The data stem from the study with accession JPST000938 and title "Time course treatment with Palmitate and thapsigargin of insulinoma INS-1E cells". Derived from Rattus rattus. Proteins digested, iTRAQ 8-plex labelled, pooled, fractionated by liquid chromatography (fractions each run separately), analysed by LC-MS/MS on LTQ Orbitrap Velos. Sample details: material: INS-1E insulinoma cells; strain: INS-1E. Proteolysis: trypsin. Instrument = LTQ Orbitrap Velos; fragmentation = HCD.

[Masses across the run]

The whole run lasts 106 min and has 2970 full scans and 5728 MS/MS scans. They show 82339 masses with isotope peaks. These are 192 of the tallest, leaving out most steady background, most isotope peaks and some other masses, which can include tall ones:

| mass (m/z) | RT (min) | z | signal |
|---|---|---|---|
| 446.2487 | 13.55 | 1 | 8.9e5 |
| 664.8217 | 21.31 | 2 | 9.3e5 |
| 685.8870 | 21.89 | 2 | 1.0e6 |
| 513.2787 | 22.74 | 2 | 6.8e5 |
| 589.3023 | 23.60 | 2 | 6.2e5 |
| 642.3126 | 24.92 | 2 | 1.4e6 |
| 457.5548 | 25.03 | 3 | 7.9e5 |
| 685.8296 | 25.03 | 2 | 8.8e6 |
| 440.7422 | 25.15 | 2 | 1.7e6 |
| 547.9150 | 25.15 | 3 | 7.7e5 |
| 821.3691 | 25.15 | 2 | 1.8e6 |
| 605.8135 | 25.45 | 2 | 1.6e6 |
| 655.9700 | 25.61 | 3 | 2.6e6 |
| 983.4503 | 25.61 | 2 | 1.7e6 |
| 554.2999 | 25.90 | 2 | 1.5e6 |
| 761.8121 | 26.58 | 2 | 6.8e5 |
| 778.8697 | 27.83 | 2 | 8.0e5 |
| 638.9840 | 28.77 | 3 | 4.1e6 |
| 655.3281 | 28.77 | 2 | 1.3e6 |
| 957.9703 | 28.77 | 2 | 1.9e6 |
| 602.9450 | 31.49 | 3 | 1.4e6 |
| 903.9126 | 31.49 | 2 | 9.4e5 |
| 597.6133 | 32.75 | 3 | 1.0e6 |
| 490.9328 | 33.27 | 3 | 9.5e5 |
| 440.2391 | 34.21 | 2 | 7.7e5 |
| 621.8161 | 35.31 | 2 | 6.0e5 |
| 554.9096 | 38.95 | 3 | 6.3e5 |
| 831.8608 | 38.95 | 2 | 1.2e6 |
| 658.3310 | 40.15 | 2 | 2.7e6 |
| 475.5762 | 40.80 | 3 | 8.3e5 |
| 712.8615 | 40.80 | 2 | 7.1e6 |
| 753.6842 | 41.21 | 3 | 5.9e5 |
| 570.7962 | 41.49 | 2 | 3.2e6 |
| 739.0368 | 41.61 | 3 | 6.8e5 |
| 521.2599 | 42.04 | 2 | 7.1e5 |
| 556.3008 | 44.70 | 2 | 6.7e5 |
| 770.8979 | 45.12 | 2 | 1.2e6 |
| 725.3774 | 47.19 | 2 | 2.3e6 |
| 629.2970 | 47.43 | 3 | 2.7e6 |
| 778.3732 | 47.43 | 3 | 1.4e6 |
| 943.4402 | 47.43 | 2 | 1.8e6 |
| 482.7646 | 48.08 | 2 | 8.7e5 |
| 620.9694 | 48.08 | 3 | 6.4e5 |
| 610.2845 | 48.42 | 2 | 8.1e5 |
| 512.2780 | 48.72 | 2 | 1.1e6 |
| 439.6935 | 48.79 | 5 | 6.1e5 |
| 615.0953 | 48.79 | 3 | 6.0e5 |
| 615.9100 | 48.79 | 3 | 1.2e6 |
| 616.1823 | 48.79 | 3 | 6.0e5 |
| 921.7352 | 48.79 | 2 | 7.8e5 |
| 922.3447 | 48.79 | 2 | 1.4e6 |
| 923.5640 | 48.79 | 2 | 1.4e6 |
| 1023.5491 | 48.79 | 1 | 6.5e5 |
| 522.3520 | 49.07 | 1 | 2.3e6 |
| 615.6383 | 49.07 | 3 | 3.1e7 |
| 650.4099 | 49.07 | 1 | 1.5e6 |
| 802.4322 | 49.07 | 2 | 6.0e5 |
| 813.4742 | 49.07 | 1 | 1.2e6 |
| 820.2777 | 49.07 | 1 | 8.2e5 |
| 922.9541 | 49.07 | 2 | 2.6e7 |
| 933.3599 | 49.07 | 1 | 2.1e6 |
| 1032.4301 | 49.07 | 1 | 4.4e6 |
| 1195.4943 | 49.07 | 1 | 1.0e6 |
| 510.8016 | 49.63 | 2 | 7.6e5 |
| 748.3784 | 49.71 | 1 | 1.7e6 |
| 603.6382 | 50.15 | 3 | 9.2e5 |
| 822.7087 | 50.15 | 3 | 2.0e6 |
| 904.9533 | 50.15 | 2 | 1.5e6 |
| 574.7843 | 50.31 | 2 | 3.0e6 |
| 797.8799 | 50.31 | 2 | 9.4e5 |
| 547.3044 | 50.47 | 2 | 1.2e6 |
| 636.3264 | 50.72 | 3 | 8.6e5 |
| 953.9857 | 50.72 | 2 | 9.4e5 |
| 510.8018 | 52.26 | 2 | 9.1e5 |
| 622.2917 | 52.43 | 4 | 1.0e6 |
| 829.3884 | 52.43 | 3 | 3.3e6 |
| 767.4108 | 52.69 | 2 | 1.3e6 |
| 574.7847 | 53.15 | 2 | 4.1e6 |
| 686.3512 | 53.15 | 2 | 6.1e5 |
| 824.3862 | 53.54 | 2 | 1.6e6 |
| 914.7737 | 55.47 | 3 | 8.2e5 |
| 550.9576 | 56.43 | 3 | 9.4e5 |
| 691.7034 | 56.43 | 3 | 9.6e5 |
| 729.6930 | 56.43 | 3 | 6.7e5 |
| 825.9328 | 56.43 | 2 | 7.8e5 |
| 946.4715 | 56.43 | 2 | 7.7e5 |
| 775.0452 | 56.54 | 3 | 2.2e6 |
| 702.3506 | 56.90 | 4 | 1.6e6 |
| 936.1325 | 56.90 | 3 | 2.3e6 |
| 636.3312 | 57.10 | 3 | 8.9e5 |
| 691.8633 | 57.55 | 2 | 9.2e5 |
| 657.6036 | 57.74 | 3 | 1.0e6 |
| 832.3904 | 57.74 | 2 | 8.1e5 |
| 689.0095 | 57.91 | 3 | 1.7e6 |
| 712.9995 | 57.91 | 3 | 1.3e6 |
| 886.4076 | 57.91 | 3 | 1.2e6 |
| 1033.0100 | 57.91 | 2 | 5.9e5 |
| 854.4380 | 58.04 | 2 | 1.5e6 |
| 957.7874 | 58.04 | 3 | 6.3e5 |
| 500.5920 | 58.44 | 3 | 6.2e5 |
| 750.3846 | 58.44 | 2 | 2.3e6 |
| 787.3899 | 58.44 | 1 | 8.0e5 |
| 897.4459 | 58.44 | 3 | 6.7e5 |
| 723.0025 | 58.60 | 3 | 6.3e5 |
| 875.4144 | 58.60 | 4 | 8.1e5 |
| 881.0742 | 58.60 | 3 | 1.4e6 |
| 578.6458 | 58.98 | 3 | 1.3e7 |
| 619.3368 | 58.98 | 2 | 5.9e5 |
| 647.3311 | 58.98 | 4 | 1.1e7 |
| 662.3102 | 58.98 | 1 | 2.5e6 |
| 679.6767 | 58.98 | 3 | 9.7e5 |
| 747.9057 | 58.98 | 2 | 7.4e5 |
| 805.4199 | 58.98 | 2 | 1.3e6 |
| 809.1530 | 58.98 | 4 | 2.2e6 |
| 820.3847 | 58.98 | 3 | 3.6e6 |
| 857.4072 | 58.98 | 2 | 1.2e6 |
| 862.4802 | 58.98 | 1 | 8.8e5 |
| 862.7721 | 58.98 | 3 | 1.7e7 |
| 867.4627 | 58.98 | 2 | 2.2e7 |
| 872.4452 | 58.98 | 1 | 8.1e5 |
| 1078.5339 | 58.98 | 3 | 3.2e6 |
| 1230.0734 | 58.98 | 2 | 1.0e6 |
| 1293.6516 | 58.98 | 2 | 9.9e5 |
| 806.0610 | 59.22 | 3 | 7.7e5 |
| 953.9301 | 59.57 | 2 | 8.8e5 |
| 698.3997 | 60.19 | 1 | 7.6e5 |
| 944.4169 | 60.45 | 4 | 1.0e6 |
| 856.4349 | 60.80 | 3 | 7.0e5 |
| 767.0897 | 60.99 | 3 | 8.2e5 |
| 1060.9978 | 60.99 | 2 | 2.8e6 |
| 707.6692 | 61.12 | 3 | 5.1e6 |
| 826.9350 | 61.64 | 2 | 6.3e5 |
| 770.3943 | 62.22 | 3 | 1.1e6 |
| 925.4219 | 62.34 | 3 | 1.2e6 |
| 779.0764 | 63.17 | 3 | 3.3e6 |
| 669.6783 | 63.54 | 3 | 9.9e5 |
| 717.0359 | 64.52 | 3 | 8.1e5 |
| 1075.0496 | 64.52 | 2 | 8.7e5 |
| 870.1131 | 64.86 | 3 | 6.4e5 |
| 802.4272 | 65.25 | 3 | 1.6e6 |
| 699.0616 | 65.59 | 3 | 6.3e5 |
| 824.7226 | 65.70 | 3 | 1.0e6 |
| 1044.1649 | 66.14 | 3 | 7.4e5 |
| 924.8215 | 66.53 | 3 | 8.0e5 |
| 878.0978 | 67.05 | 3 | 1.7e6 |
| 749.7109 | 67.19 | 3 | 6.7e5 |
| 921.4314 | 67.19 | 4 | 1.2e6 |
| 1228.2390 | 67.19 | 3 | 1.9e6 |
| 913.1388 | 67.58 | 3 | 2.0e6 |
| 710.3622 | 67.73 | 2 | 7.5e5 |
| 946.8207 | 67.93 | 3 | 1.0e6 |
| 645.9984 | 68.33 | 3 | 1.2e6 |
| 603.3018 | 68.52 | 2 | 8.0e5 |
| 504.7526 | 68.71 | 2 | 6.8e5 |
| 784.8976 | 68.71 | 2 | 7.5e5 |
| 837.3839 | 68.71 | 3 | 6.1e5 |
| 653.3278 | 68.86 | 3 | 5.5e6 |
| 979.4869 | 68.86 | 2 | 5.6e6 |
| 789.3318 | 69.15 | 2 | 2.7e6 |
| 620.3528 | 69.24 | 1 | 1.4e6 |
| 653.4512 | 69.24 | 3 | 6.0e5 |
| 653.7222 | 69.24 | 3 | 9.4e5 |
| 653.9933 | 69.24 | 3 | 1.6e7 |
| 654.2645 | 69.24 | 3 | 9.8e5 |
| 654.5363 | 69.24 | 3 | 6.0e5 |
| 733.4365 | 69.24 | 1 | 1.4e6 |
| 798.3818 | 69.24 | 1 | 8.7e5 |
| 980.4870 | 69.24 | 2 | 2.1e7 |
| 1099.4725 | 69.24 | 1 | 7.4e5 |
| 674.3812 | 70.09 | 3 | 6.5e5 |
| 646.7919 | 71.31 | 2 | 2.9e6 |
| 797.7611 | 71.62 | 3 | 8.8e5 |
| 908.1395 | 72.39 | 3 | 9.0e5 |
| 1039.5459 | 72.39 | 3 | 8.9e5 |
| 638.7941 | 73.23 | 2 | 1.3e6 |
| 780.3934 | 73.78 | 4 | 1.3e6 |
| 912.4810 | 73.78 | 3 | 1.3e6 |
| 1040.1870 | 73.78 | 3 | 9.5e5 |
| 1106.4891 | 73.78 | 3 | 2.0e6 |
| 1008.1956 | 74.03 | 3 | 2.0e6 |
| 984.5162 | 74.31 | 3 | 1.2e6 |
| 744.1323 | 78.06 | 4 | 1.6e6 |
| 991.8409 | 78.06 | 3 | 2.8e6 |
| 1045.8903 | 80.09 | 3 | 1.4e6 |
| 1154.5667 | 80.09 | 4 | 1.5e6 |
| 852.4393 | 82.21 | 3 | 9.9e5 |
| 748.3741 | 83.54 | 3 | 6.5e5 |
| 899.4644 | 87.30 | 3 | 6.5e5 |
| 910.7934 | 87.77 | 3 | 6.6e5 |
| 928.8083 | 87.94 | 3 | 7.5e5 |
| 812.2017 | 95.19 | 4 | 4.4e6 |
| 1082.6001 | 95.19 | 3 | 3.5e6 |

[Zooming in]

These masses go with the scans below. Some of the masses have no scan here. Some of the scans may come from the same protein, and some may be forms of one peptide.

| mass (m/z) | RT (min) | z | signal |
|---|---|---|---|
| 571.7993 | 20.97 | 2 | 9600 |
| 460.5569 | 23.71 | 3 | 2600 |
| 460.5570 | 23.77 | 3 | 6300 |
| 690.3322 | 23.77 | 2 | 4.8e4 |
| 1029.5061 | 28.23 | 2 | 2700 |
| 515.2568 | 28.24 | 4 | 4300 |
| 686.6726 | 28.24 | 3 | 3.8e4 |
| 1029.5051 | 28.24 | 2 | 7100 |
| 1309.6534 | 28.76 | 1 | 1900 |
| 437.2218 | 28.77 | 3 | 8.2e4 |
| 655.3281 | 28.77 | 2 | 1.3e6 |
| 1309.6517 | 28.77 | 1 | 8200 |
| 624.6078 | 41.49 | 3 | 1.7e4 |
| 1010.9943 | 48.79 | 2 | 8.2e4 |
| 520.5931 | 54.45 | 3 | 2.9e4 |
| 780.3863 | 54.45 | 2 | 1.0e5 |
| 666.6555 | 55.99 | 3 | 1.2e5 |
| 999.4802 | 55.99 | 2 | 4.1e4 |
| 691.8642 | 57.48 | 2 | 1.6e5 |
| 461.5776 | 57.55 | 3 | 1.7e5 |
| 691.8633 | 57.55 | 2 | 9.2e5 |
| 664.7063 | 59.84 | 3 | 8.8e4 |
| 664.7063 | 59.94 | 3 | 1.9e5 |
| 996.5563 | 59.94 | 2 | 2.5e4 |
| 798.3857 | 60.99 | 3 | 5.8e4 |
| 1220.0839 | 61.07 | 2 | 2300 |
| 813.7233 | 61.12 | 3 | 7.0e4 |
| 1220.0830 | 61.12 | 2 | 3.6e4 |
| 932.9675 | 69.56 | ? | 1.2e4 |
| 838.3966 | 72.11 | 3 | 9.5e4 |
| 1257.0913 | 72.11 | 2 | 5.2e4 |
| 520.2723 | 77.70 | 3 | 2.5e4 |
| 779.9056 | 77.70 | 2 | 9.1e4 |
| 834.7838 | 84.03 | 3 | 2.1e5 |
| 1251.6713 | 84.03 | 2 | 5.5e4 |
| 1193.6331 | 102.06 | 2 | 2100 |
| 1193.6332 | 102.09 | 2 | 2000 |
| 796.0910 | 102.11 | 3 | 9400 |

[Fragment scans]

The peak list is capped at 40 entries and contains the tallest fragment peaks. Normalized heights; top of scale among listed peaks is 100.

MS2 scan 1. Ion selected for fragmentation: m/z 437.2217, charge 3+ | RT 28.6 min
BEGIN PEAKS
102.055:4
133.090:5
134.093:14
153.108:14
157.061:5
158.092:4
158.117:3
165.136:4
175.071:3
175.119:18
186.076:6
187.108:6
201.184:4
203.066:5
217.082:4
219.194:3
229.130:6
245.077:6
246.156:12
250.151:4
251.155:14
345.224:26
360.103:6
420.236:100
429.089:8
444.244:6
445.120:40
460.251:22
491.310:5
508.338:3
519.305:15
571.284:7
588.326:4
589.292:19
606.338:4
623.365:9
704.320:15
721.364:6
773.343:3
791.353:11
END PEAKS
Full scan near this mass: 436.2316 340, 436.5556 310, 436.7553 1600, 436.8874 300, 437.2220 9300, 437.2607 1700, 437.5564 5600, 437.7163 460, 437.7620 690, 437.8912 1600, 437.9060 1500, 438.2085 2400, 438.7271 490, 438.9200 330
Peak identities: 102.055 immonium E | 158.092 y1-NH3 | 175.071 internal SD-CO | 175.119 y1 | 187.108 internal VS | 203.066 internal SD | 217.082 internal DE-CO | 229.130 y2-NH3 | 245.077 internal DE | 246.156 y2 | 345.224 y3 | 360.103 internal DED | 420.236 b1 | 460.251 y4 | 491.310 a2 | 519.305 b2 | 571.284 y5-H2O | 588.326 b3-H2O | 589.292 y5 | 606.338 b3 | 704.320 y6 | 721.364 b4 | 773.343 y7-H2O | 791.353 y7
Peptide matches:
1. [+304.2054]-DVSDEDVAR - 0.99

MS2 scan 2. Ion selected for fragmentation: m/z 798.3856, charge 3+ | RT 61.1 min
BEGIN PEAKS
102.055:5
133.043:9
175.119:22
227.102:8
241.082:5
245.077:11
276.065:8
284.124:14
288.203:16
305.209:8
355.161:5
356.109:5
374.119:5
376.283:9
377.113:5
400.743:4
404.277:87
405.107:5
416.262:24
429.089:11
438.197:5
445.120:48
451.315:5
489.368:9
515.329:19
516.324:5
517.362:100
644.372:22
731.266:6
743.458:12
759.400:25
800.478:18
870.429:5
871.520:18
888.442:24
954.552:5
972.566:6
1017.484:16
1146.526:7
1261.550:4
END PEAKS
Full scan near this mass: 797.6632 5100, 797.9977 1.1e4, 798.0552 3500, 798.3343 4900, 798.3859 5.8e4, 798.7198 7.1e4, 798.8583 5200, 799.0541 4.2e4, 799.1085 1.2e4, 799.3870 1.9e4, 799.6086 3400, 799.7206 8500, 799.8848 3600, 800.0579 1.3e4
Peak identities: 102.055 immonium E | 133.043 immonium C(cam) | 175.119 y1 | 227.102 internal PE | 245.077 internal DE | 276.065 internal C[+57.0215]D | 284.124 internal PEG | 288.203 y2 | 305.209 tag ion | 355.161 internal PEGA | 356.109 internal DEE-H2O | 374.119 internal DEE | 376.283 a1 | 377.113 internal TC[+57.0215]D | 404.277 b1 | 405.107 internal C[+57.0215]DE | 416.262 y3 | 489.368 a2 | 515.329 y4 | 516.324 y4 isotope | 517.362 b2 | 644.372 y5 | 743.458 b4 | 759.400 y6 | 800.478 b5 | 870.429 y7-H2O | 871.520 b6 | 888.442 y7 | 954.552 b7-H2O | 972.566 b7 | 1017.484 y8 | 1146.526 y9 | 1261.550 y10
Peptide matches:
1. [+304.2054]-VLPEGATC[+57.0215]DEEEDEVQLR - 0.99

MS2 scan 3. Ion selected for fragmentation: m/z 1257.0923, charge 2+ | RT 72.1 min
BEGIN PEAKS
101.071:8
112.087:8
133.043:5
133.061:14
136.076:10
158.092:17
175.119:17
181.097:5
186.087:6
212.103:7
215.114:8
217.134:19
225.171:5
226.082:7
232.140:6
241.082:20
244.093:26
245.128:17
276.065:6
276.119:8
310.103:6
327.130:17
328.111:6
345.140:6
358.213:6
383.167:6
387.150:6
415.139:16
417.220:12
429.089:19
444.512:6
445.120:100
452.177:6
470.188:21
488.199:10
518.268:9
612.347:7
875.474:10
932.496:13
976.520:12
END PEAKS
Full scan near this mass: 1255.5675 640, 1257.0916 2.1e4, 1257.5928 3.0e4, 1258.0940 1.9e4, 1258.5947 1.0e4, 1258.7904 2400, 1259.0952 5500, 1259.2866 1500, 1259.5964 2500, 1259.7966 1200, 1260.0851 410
Peak identities: 101.071 immonium Q | 112.087 immonium R-NH3 | 133.043 immonium C(cam) | 136.076 immonium Y | 158.092 y1-NH3 | 175.119 y1 | 215.114 y2-NH3 | 232.140 y2 | 241.082 b2-H2O | 327.130 internal DQT-H2O | 345.140 internal DQT | 358.213 internal PFL | 387.150 b3 | 417.220 y4 | 470.188 b4-H2O | 488.199 b4 | 518.268 y5 | 875.474 y8 | 976.520 y9
Peptide matches:
1. [+42.0106]-TDQTYC[+57.0215]DRLVQDTPFLTGQGR - 0.90

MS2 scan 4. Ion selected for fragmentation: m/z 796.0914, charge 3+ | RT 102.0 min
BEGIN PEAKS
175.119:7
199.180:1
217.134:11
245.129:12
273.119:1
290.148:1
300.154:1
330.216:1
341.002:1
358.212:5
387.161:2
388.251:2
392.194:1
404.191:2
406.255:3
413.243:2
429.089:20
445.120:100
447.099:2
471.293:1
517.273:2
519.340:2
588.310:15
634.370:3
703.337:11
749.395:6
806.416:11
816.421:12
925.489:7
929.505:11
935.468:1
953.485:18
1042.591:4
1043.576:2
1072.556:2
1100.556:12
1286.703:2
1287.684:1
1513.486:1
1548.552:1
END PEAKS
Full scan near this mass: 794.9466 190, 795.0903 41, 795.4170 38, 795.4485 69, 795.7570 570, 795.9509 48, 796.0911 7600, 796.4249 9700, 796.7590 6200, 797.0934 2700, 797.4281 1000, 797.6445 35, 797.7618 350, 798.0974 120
Peak identities: 175.119 y1 | 217.134 internal FP-CO | 245.129 internal FP | 273.119 y2-NH3 | 290.148 y2 | 300.154 internal LDA | 358.212 internal PFI | 387.161 y3-NH3 | 392.194 internal FFP | 404.191 y3 | 406.255 b1 | 413.243 internal ILDA | 471.293 internal PFII | 517.273 y4 | 519.340 b2 | 588.310 y5 | 634.370 b3 | 703.337 y6 | 749.395 b4 | 806.416 b5 | 816.421 y7 | 925.489 a6 | 929.505 y8 | 935.468 b6-H2O | 953.485 b6 | 1042.591 y9 | 1072.556 a7 | 1100.556 b7 | 1286.703 y11
Peptide matches:
1. [+304.2054]-TLDDGFFPFIILDAINDR - 0.99

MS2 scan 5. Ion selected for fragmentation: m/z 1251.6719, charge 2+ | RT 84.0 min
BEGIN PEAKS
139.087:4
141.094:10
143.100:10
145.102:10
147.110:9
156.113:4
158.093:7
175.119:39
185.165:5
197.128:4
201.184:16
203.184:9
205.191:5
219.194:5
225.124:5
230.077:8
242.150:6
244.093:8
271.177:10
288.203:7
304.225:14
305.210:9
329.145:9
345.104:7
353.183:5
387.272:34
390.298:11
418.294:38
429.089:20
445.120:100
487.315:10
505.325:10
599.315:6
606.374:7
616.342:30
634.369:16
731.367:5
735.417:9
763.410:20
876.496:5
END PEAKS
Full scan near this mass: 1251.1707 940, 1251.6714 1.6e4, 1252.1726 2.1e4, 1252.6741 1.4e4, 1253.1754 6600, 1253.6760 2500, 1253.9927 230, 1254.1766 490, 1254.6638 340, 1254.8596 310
Peak identities: 158.093 y1-NH3 | 175.119 y1 | 230.077 internal DN | 242.150 internal LQ | 244.093 internal DQ | 271.177 y2-NH3 | 288.203 y2 | 305.210 tag ion | 329.145 internal NDV | 345.104 internal DND | 387.272 y3 | 390.298 a1 | 418.294 b1 | 487.315 b2-H2O | 505.325 b2 | 599.315 y5-NH3 | 606.374 a3 | 616.342 y5 | 634.369 b3 | 731.367 y6 | 735.417 a4 | 763.410 b4 | 876.496 b5
Peptide matches:
1. [+304.2054]-LSEELQGLDQLQLDNDVLR - 0.99

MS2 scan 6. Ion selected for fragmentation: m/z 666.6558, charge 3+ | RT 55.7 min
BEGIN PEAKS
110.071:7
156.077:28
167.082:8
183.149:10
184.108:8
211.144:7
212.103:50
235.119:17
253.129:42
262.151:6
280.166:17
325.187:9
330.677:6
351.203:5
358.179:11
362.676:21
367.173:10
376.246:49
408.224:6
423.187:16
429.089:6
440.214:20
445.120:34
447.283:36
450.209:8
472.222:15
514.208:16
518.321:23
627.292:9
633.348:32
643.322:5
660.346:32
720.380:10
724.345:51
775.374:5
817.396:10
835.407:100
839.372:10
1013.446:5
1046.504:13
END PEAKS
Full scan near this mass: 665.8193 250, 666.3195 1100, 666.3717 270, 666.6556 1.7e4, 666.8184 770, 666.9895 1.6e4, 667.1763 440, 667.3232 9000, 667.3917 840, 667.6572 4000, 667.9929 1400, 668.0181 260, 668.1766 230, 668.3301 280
Peak identities: 110.071 immonium H | 156.077 y1 | 183.149 internal PL-CO | 184.108 internal PN-CO | 211.144 internal PL | 212.103 internal PN | 235.119 y2-H2O | 253.129 y2 | 325.187 internal PNL | 330.677 y6-CH4SO 2+ | 358.179 internal PLM[+15.9949] | 362.676 y6 2+ | 367.173 y3 | 376.246 b1 | 440.214 internal DPNL | 447.283 b2 | 450.209 y4-CH4SO | 472.222 internal PLM[+15.9949]N | 514.208 y4 | 518.321 b3 | 627.292 y5 | 633.348 b4 | 660.346 y6-CH4SO | 720.380 b5 | 724.345 y6 | 775.374 y7-CH4SO | 817.396 b6-H2O | 835.407 b6 | 839.372 y7 | 1046.504 b8
Peptide matches:
1. [+304.2054]-AAADSDPNLDPLM[+15.9949]NPH - 0.99

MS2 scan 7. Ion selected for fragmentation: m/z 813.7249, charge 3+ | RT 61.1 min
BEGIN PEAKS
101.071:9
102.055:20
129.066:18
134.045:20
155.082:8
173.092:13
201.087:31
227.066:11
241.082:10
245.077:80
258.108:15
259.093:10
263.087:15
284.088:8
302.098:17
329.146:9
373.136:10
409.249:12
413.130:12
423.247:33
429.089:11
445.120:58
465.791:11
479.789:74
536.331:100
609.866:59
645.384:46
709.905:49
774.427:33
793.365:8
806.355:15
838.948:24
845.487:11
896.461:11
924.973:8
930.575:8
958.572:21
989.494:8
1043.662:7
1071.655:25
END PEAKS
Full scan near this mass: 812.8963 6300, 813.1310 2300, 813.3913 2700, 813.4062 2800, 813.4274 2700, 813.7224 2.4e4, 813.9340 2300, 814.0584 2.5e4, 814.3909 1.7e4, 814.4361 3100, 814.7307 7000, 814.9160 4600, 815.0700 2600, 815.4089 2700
Peak identities: 101.071 immonium Q | 102.055 immonium E | 129.066 internal AG | 134.045 y1 | 173.092 internal AE-CO | 201.087 internal AE | 241.082 internal EE-H2O | 245.077 y2-H2O | 258.108 internal GEA | 259.093 internal EE | 263.087 y2 | 284.088 internal EDG-H2O | 302.098 internal EDG | 329.146 internal EAGA | 373.136 y4-H2O | 423.247 b5 2+ | 479.789 b6 2+ | 536.331 b7 2+ | 609.866 b8 2+ | 645.384 b9 2+ | 709.905 b10 2+ | 838.948 b12 2+ | 845.487 b5 | 896.461 b13 2+ | 924.973 b14 2+ | 930.575 a6 | 958.572 b6 | 989.494 b15 2+ | 1043.662 a7 | 1071.655 b7
Peptide matches:
1. [+304.2054]-ARQNALLFAEEEDGEAGAED - 0.99

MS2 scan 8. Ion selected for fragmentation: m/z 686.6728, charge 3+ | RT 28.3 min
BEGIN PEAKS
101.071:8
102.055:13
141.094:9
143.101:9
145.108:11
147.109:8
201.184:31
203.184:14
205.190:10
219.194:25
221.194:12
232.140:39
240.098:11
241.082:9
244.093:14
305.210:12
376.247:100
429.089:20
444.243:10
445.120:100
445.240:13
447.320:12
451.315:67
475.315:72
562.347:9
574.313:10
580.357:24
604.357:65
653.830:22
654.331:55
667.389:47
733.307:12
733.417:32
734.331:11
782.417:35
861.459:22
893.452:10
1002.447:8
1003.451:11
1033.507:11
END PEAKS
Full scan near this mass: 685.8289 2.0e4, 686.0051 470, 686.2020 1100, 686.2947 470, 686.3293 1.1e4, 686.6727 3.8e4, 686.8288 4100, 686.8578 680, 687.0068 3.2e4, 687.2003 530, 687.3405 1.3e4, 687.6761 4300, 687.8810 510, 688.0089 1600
Peak identities: 101.071 immonium Q | 102.055 immonium E | 244.093 internal DQ | 305.210 tag ion | 376.247 b1 | 447.320 a2 | 451.315 y1 | 475.315 b2 | 562.347 y2-H2O | 580.357 y2 | 604.357 b3 | 667.389 y3 | 782.417 y4 | 861.459 b5 | 893.452 y5-NH3 | 1033.507 b7
Peptide matches:
1. [+304.2054]-AVEEQGDDQDSEK[+304.2054] - 0.99

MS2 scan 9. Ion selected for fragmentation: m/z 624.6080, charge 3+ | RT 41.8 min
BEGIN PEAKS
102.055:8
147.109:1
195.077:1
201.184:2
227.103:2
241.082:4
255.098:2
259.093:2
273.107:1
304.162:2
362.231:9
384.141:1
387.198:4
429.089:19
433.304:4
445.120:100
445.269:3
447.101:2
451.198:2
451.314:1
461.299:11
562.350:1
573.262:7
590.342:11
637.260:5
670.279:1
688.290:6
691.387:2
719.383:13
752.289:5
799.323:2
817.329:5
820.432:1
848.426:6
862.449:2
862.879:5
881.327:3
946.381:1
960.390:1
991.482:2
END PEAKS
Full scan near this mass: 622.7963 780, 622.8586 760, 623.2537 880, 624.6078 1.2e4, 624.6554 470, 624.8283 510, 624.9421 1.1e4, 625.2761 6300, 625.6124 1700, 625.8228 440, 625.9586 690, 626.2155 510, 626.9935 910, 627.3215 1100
Peak identities: 102.055 immonium E | 304.162 y2 | 362.231 b1 | 387.198 y3-CH4SO | 451.198 y3 | 573.262 y5-CH4SO | 637.260 y5 | 688.290 y6-CH4SO | 752.289 y6 | 817.329 y7-CH4SO | 862.449 b5 | 862.879 b12 2+ | 881.327 y7 | 946.381 y8-CH4SO | 991.482 b6
Peptide matches:
1. [+304.2054]-GIEEEEEDGEM[+15.9949]RE - 0.90

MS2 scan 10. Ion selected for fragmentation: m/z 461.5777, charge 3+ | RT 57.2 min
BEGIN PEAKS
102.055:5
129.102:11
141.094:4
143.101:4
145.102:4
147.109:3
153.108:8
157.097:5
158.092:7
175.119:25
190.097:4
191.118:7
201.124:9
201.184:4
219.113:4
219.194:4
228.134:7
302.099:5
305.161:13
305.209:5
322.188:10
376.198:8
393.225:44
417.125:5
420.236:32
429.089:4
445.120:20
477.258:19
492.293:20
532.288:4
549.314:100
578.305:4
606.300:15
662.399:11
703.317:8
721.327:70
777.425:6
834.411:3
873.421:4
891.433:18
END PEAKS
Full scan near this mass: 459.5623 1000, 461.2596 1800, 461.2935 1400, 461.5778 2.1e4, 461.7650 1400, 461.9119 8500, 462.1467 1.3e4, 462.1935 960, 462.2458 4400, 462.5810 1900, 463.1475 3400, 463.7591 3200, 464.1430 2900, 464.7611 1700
Peak identities: 102.055 immonium E | 129.102 internal GV-CO | 157.097 internal GV | 158.092 y1-NH3 | 175.119 y1 | 191.118 internal AF-CO | 219.113 internal AF | 228.134 internal GVA | 302.099 internal GED | 305.161 y2-NH3 | 305.209 tag ion | 322.188 y2 | 376.198 y3-NH3 | 393.225 y3 | 420.236 b1 | 477.258 b2 | 492.293 y4 | 532.288 y5-NH3 | 549.314 y5 | 578.305 a3 | 606.300 b3 | 662.399 y6 | 703.317 b4-H2O | 721.327 b4 | 777.425 y7 | 834.411 b5 | 873.421 b6-H2O | 891.433 b6
Peptide matches:
1. [+304.2054]-N[+0.9840]GEDLGVAFR - 0.99

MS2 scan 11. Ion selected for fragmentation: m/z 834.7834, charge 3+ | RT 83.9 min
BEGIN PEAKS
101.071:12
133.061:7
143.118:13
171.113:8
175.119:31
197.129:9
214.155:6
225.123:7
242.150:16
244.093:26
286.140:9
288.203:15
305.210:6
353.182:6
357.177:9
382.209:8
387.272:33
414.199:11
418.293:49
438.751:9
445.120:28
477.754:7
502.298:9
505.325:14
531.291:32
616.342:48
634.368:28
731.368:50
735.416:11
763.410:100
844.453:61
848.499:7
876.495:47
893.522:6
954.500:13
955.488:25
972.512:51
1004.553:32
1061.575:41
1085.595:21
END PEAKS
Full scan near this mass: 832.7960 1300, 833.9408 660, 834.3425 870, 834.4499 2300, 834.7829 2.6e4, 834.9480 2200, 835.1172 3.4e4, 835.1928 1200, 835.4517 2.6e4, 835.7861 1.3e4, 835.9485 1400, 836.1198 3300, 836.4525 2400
Same neutral mass as scan 5, in a different charge state and at about the same time. The peaks in common include scan 5's b3, b4, b5, y1, y2, y3, y5 and y6.
Peak identities: 101.071 immonium Q | 143.118 internal GL-CO | 171.113 internal GL | 175.119 y1 | 214.155 internal LQ-CO | 242.150 internal LQ | 244.093 internal DQ | 286.140 internal GLD | 288.203 y2 | 305.210 tag ion | 357.177 internal LDQ | 387.272 y3 | 414.199 internal QGLD | 418.293 b1 | 477.754 y8-H2O 2+ | 502.298 y4 | 505.325 b2 | 616.342 y5 | 634.368 b3 | 731.368 y6 | 735.416 a4 | 763.410 b4 | 844.453 y7 | 848.499 a5 | 876.495 b5 | 954.500 y8-H2O | 955.488 y8-NH3 | 972.512 y8 | 1004.553 b6 | 1061.575 b7 | 1085.595 y9
Peptide matches:
1. [+304.2054]-LSEELQGLDQLQLDNDVLR - 0.99

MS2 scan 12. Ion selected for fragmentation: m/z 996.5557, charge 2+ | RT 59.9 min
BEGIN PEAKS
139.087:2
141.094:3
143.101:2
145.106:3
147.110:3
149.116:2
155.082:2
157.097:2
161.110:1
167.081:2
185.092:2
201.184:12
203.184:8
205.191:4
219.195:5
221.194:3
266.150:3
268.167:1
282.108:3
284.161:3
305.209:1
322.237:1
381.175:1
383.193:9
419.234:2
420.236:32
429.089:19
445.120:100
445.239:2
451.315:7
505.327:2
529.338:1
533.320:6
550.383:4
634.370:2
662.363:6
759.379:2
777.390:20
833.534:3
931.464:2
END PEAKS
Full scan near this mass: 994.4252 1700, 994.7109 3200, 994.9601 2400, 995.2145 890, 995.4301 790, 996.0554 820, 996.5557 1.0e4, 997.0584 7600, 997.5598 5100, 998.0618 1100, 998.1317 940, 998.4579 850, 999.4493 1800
Peak identities: 266.150 internal PSV-H2O | 268.167 internal PGI | 284.161 internal PSV | 305.209 tag ion | 383.193 internal DPGI | 420.236 b1 | 451.315 y1 | 505.327 a2 | 533.320 b2 | 550.383 y2 | 634.370 a3 | 662.363 b3 | 759.379 b4-H2O | 777.390 b4 | 833.534 y5 | 931.464 b6
Peptide matches:
1. [+304.2054]-DLEDPGIDPSVVK[+304.2054] - 0.99

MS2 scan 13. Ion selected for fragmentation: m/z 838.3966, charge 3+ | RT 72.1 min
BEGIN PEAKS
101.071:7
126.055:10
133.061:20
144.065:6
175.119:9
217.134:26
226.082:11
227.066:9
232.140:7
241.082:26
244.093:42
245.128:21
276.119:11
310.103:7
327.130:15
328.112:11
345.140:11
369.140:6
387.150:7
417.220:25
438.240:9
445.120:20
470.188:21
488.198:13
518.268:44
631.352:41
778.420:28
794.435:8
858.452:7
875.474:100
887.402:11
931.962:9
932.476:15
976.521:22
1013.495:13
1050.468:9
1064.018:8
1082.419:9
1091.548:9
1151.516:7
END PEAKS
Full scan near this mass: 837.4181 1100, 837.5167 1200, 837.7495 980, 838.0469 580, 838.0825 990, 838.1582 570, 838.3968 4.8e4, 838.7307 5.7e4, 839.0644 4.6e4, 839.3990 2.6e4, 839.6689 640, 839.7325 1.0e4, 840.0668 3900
Same neutral mass as scan 3, at another charge and at about the same time. The peaks in common include that scan's b3, b4, y1, y2, y4, y5, y8 and y9.
Peak identities: 101.071 immonium Q | 144.065 b1 | 175.119 y1 | 217.134 internal PF-CO | 232.140 y2 | 241.082 b2-H2O | 244.093 internal DQ | 245.128 internal PF | 327.130 internal DQT-H2O | 345.140 internal DQT | 369.140 b3-H2O | 387.150 b3 | 417.220 y4 | 438.240 y8 2+ | 470.188 b4-H2O | 488.198 b4 | 518.268 y5 | 631.352 y6 | 778.420 y7 | 794.435 y14 2+ | 858.452 y8-NH3 | 875.474 y8 | 931.962 y16 2+ | 932.476 y16 2+ isotope | 976.521 y9 | 1013.495 y17 2+ | 1064.018 y18 2+ | 1082.419 b8 | 1091.548 y10
Peptide matches:
1. [+42.0106]-TDQTYC[+57.0215]DRLVQDTPFLTGQGR - 0.99

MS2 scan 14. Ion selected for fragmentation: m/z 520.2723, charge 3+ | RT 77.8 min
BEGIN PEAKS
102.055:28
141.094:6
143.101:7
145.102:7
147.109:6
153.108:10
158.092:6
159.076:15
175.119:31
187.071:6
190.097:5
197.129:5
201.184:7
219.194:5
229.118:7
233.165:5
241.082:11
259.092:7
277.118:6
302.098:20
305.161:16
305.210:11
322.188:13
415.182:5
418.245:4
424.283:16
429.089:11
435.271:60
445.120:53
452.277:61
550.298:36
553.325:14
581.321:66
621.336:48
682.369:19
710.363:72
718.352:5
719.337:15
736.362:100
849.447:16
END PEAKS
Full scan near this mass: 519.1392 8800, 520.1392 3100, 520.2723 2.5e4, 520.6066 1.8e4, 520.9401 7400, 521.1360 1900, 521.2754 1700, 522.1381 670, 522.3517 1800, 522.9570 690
Peak identities: 102.055 immonium E | 158.092 y1-NH3 | 159.076 internal N[+0.9840]A-CO | 175.119 y1 | 187.071 internal N[+0.9840]A | 229.118 internal LN[+0.9840] | 241.082 internal EE-H2O | 259.092 internal EE | 302.098 internal N[+0.9840]AD | 305.161 y2-NH3 | 305.210 tag ion | 322.188 y2 | 415.182 internal LN[+0.9840]AD | 418.245 y3-NH3 | 424.283 a1 | 435.271 y3 | 452.277 b1 | 550.298 y4 | 553.325 a2 | 581.321 b2 | 621.336 y5 | 682.369 a3 | 710.363 b3 | 718.352 y6-H2O | 719.337 y6-NH3 | 736.362 y6 | 849.447 y7
Peptide matches:
1. [+304.2054]-FEELN[+0.9840]ADLFR - 0.99

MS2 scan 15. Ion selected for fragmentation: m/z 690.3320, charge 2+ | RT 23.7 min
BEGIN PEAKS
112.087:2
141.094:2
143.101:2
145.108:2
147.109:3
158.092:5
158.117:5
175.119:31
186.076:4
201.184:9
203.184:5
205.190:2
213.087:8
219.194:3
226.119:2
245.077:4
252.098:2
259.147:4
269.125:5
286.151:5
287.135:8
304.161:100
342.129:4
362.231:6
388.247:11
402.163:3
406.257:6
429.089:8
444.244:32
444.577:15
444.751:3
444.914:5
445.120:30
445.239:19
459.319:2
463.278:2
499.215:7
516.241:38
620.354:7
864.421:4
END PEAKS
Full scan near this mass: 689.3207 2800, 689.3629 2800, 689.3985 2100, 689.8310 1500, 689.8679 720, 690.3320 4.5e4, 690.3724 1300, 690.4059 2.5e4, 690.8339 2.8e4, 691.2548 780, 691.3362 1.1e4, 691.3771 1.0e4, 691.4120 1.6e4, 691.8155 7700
Peak identities: 112.087 immonium R-NH3 | 158.092 y1-NH3 | 175.119 y1 | 213.087 internal DP | 245.077 internal DE | 286.151 y2-H2O | 287.135 y2-NH3 | 304.161 y2 | 342.129 internal EDP | 402.163 y3-NH3 | 406.257 b1 | 499.215 y4-NH3 | 516.241 y4 | 620.354 b3 | 864.421 b5
Peptide matches:
1. [+304.2054]-TVDEDPDER - 0.99

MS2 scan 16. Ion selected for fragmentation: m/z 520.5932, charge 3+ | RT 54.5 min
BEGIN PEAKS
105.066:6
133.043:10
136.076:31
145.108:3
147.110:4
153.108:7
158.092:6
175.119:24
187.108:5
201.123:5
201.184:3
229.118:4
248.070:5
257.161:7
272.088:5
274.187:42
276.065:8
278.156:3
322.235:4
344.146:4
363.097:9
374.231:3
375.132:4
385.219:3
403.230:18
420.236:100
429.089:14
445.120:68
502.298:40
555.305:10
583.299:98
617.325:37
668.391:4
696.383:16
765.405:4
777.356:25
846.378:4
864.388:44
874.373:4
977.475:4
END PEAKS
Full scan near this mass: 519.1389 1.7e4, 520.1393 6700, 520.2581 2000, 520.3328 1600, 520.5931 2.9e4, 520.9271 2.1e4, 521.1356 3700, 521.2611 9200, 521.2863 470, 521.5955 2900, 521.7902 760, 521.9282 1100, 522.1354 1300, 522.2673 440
Peak identities: 133.043 immonium C(cam) | 136.076 immonium Y | 158.092 y1-NH3 | 175.119 y1 | 201.123 internal LS | 229.118 internal VE | 248.070 internal SC[+57.0215] | 257.161 y2-NH3 | 274.187 y2 | 276.065 internal C[+57.0215]D | 344.146 internal DVE | 363.097 internal SC[+57.0215]D | 375.132 internal C[+57.0215]DV | 385.219 y3-H2O | 403.230 y3 | 420.236 b1 | 502.298 y4 | 555.305 a2 | 583.299 b2 | 617.325 y5 | 668.391 a3 | 696.383 b3 | 765.405 b4-H2O | 777.356 y6 | 846.378 y7-H2O | 864.388 y7 | 977.475 y8
Peptide matches:
1. [+304.2054]-N[+0.9840]YLSC[+57.0215]DVEVR - 0.99

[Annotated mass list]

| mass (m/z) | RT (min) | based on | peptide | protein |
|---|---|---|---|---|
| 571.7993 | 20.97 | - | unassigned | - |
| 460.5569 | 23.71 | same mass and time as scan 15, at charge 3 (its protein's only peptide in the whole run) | [+304.2054]-TVDEDPDER | Atf7 (rests on one peptide) |
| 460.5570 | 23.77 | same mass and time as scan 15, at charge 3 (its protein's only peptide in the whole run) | [+304.2054]-TVDEDPDER | Atf7 (rests on one peptide) |
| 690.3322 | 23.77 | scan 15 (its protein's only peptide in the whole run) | [+304.2054]-TVDEDPDER | Atf7 (rests on one peptide) |
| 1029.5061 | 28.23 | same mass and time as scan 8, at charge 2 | [+304.2054]-AVEEQGDDQDSEK[+304.2054] | Hnrnpul2 |
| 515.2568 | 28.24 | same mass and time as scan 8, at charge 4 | [+304.2054]-AVEEQGDDQDSEK[+304.2054] | Hnrnpul2 |
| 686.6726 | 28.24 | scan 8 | [+304.2054]-AVEEQGDDQDSEK[+304.2054] | Hnrnpul2 |
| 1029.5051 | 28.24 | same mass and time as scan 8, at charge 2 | [+304.2054]-AVEEQGDDQDSEK[+304.2054] | Hnrnpul2 |
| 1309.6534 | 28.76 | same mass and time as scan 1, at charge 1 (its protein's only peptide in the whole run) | [+304.2054]-DVSDEDVAR | Vps16 (rests on one peptide) |
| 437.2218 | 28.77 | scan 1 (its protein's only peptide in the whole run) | [+304.2054]-DVSDEDVAR | Vps16 (rests on one peptide) |
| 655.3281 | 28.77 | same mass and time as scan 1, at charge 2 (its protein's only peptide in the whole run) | [+304.2054]-DVSDEDVAR | Vps16 (rests on one peptide) |
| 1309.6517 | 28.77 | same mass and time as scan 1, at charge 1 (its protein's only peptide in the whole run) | [+304.2054]-DVSDEDVAR | Vps16 (rests on one peptide) |
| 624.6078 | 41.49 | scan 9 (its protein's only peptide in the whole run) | [+304.2054]-GIEEEEEDGEM[+15.9949]RE | Small nuclear ribonucleoprotein F (A0A8I6G815) (rests on one peptide) |
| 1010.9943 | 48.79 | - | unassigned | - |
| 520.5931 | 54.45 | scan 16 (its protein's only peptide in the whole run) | [+304.2054]-N[+0.9840]YLSC[+57.0215]DVEVR | Gpd2 (rests on one peptide) |
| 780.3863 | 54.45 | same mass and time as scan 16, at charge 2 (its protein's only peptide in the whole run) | [+304.2054]-N[+0.9840]YLSC[+57.0215]DVEVR | Gpd2 (rests on one peptide) |
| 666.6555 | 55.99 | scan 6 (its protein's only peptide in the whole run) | [+304.2054]-AAADSDPNLDPLM[+15.9949]NPH | Zfpl1 (rests on one peptide) |
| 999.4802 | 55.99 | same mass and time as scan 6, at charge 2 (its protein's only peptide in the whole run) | [+304.2054]-AAADSDPNLDPLM[+15.9949]NPH | Zfpl1 (rests on one peptide) |
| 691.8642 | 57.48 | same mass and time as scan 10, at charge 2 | [+304.2054]-N[+0.9840]GEDLGVAFR | Hnrnpul2 |
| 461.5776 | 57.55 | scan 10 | [+304.2054]-N[+0.9840]GEDLGVAFR | Hnrnpul2 |
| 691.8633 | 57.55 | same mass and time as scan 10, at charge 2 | [+304.2054]-N[+0.9840]GEDLGVAFR | Hnrnpul2 |
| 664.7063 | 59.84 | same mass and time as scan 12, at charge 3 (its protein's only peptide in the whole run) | [+304.2054]-DLEDPGIDPSVVK[+304.2054] | Dst (rests on one peptide) |
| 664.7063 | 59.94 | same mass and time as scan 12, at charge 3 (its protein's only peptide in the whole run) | [+304.2054]-DLEDPGIDPSVVK[+304.2054] | Dst (rests on one peptide) |
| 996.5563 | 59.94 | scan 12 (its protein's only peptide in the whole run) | [+304.2054]-DLEDPGIDPSVVK[+304.2054] | Dst (rests on one peptide) |
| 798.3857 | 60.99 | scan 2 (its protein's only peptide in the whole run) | [+304.2054]-VLPEGATC[+57.0215]DEEEDEVQLR | Kmt2b (rests on one peptide) |
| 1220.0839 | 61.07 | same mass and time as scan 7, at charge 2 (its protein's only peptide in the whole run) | [+304.2054]-ARQNALLFAEEEDGEAGAED | Vgf (rests on one peptide) |
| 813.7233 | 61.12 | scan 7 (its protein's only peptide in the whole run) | [+304.2054]-ARQNALLFAEEEDGEAGAED | Vgf (rests on one peptide) |
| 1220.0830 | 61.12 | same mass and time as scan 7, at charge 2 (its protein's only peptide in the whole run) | [+304.2054]-ARQNALLFAEEEDGEAGAED | Vgf (rests on one peptide) |
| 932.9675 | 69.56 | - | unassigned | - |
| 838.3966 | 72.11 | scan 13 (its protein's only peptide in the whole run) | [+42.0106]-TDQTYC[+57.0215]DRLVQDTPFLTGQGR | Card19 (rests on one peptide) |
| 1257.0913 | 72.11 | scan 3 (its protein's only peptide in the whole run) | [+42.0106]-TDQTYC[+57.0215]DRLVQDTPFLTGQGR | Card19 (rests on one peptide) |
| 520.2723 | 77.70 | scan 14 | [+304.2054]-FEELN[+0.9840]ADLFR | Hspa8 (or a close relative) |
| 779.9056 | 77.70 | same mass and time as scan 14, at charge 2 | [+304.2054]-FEELN[+0.9840]ADLFR | Hspa8 (or a close relative) |
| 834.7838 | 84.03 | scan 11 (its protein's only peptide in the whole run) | [+304.2054]-LSEELQGLDQLQLDNDVLR | Usf1 (rests on one peptide) |
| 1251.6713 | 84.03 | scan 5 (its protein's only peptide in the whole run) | [+304.2054]-LSEELQGLDQLQLDNDVLR | Usf1 (rests on one peptide) |
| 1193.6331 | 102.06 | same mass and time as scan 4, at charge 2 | [+304.2054]-TLDDGFFPFIILDAINDR | Ylpm1 |
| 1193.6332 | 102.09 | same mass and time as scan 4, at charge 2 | [+304.2054]-TLDDGFFPFIILDAINDR | Ylpm1 |
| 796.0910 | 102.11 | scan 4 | [+304.2054]-TLDDGFFPFIILDAINDR | Ylpm1 |

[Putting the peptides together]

- Scans 8 and 10: 2 peptides of Heterogeneous nuclear ribonucleoprotein U-like 2 (Hnrnpul2, D4ABT8, Rattus norvegicus). These scans cover residues 164-176 and 368-377 of its 736 residues.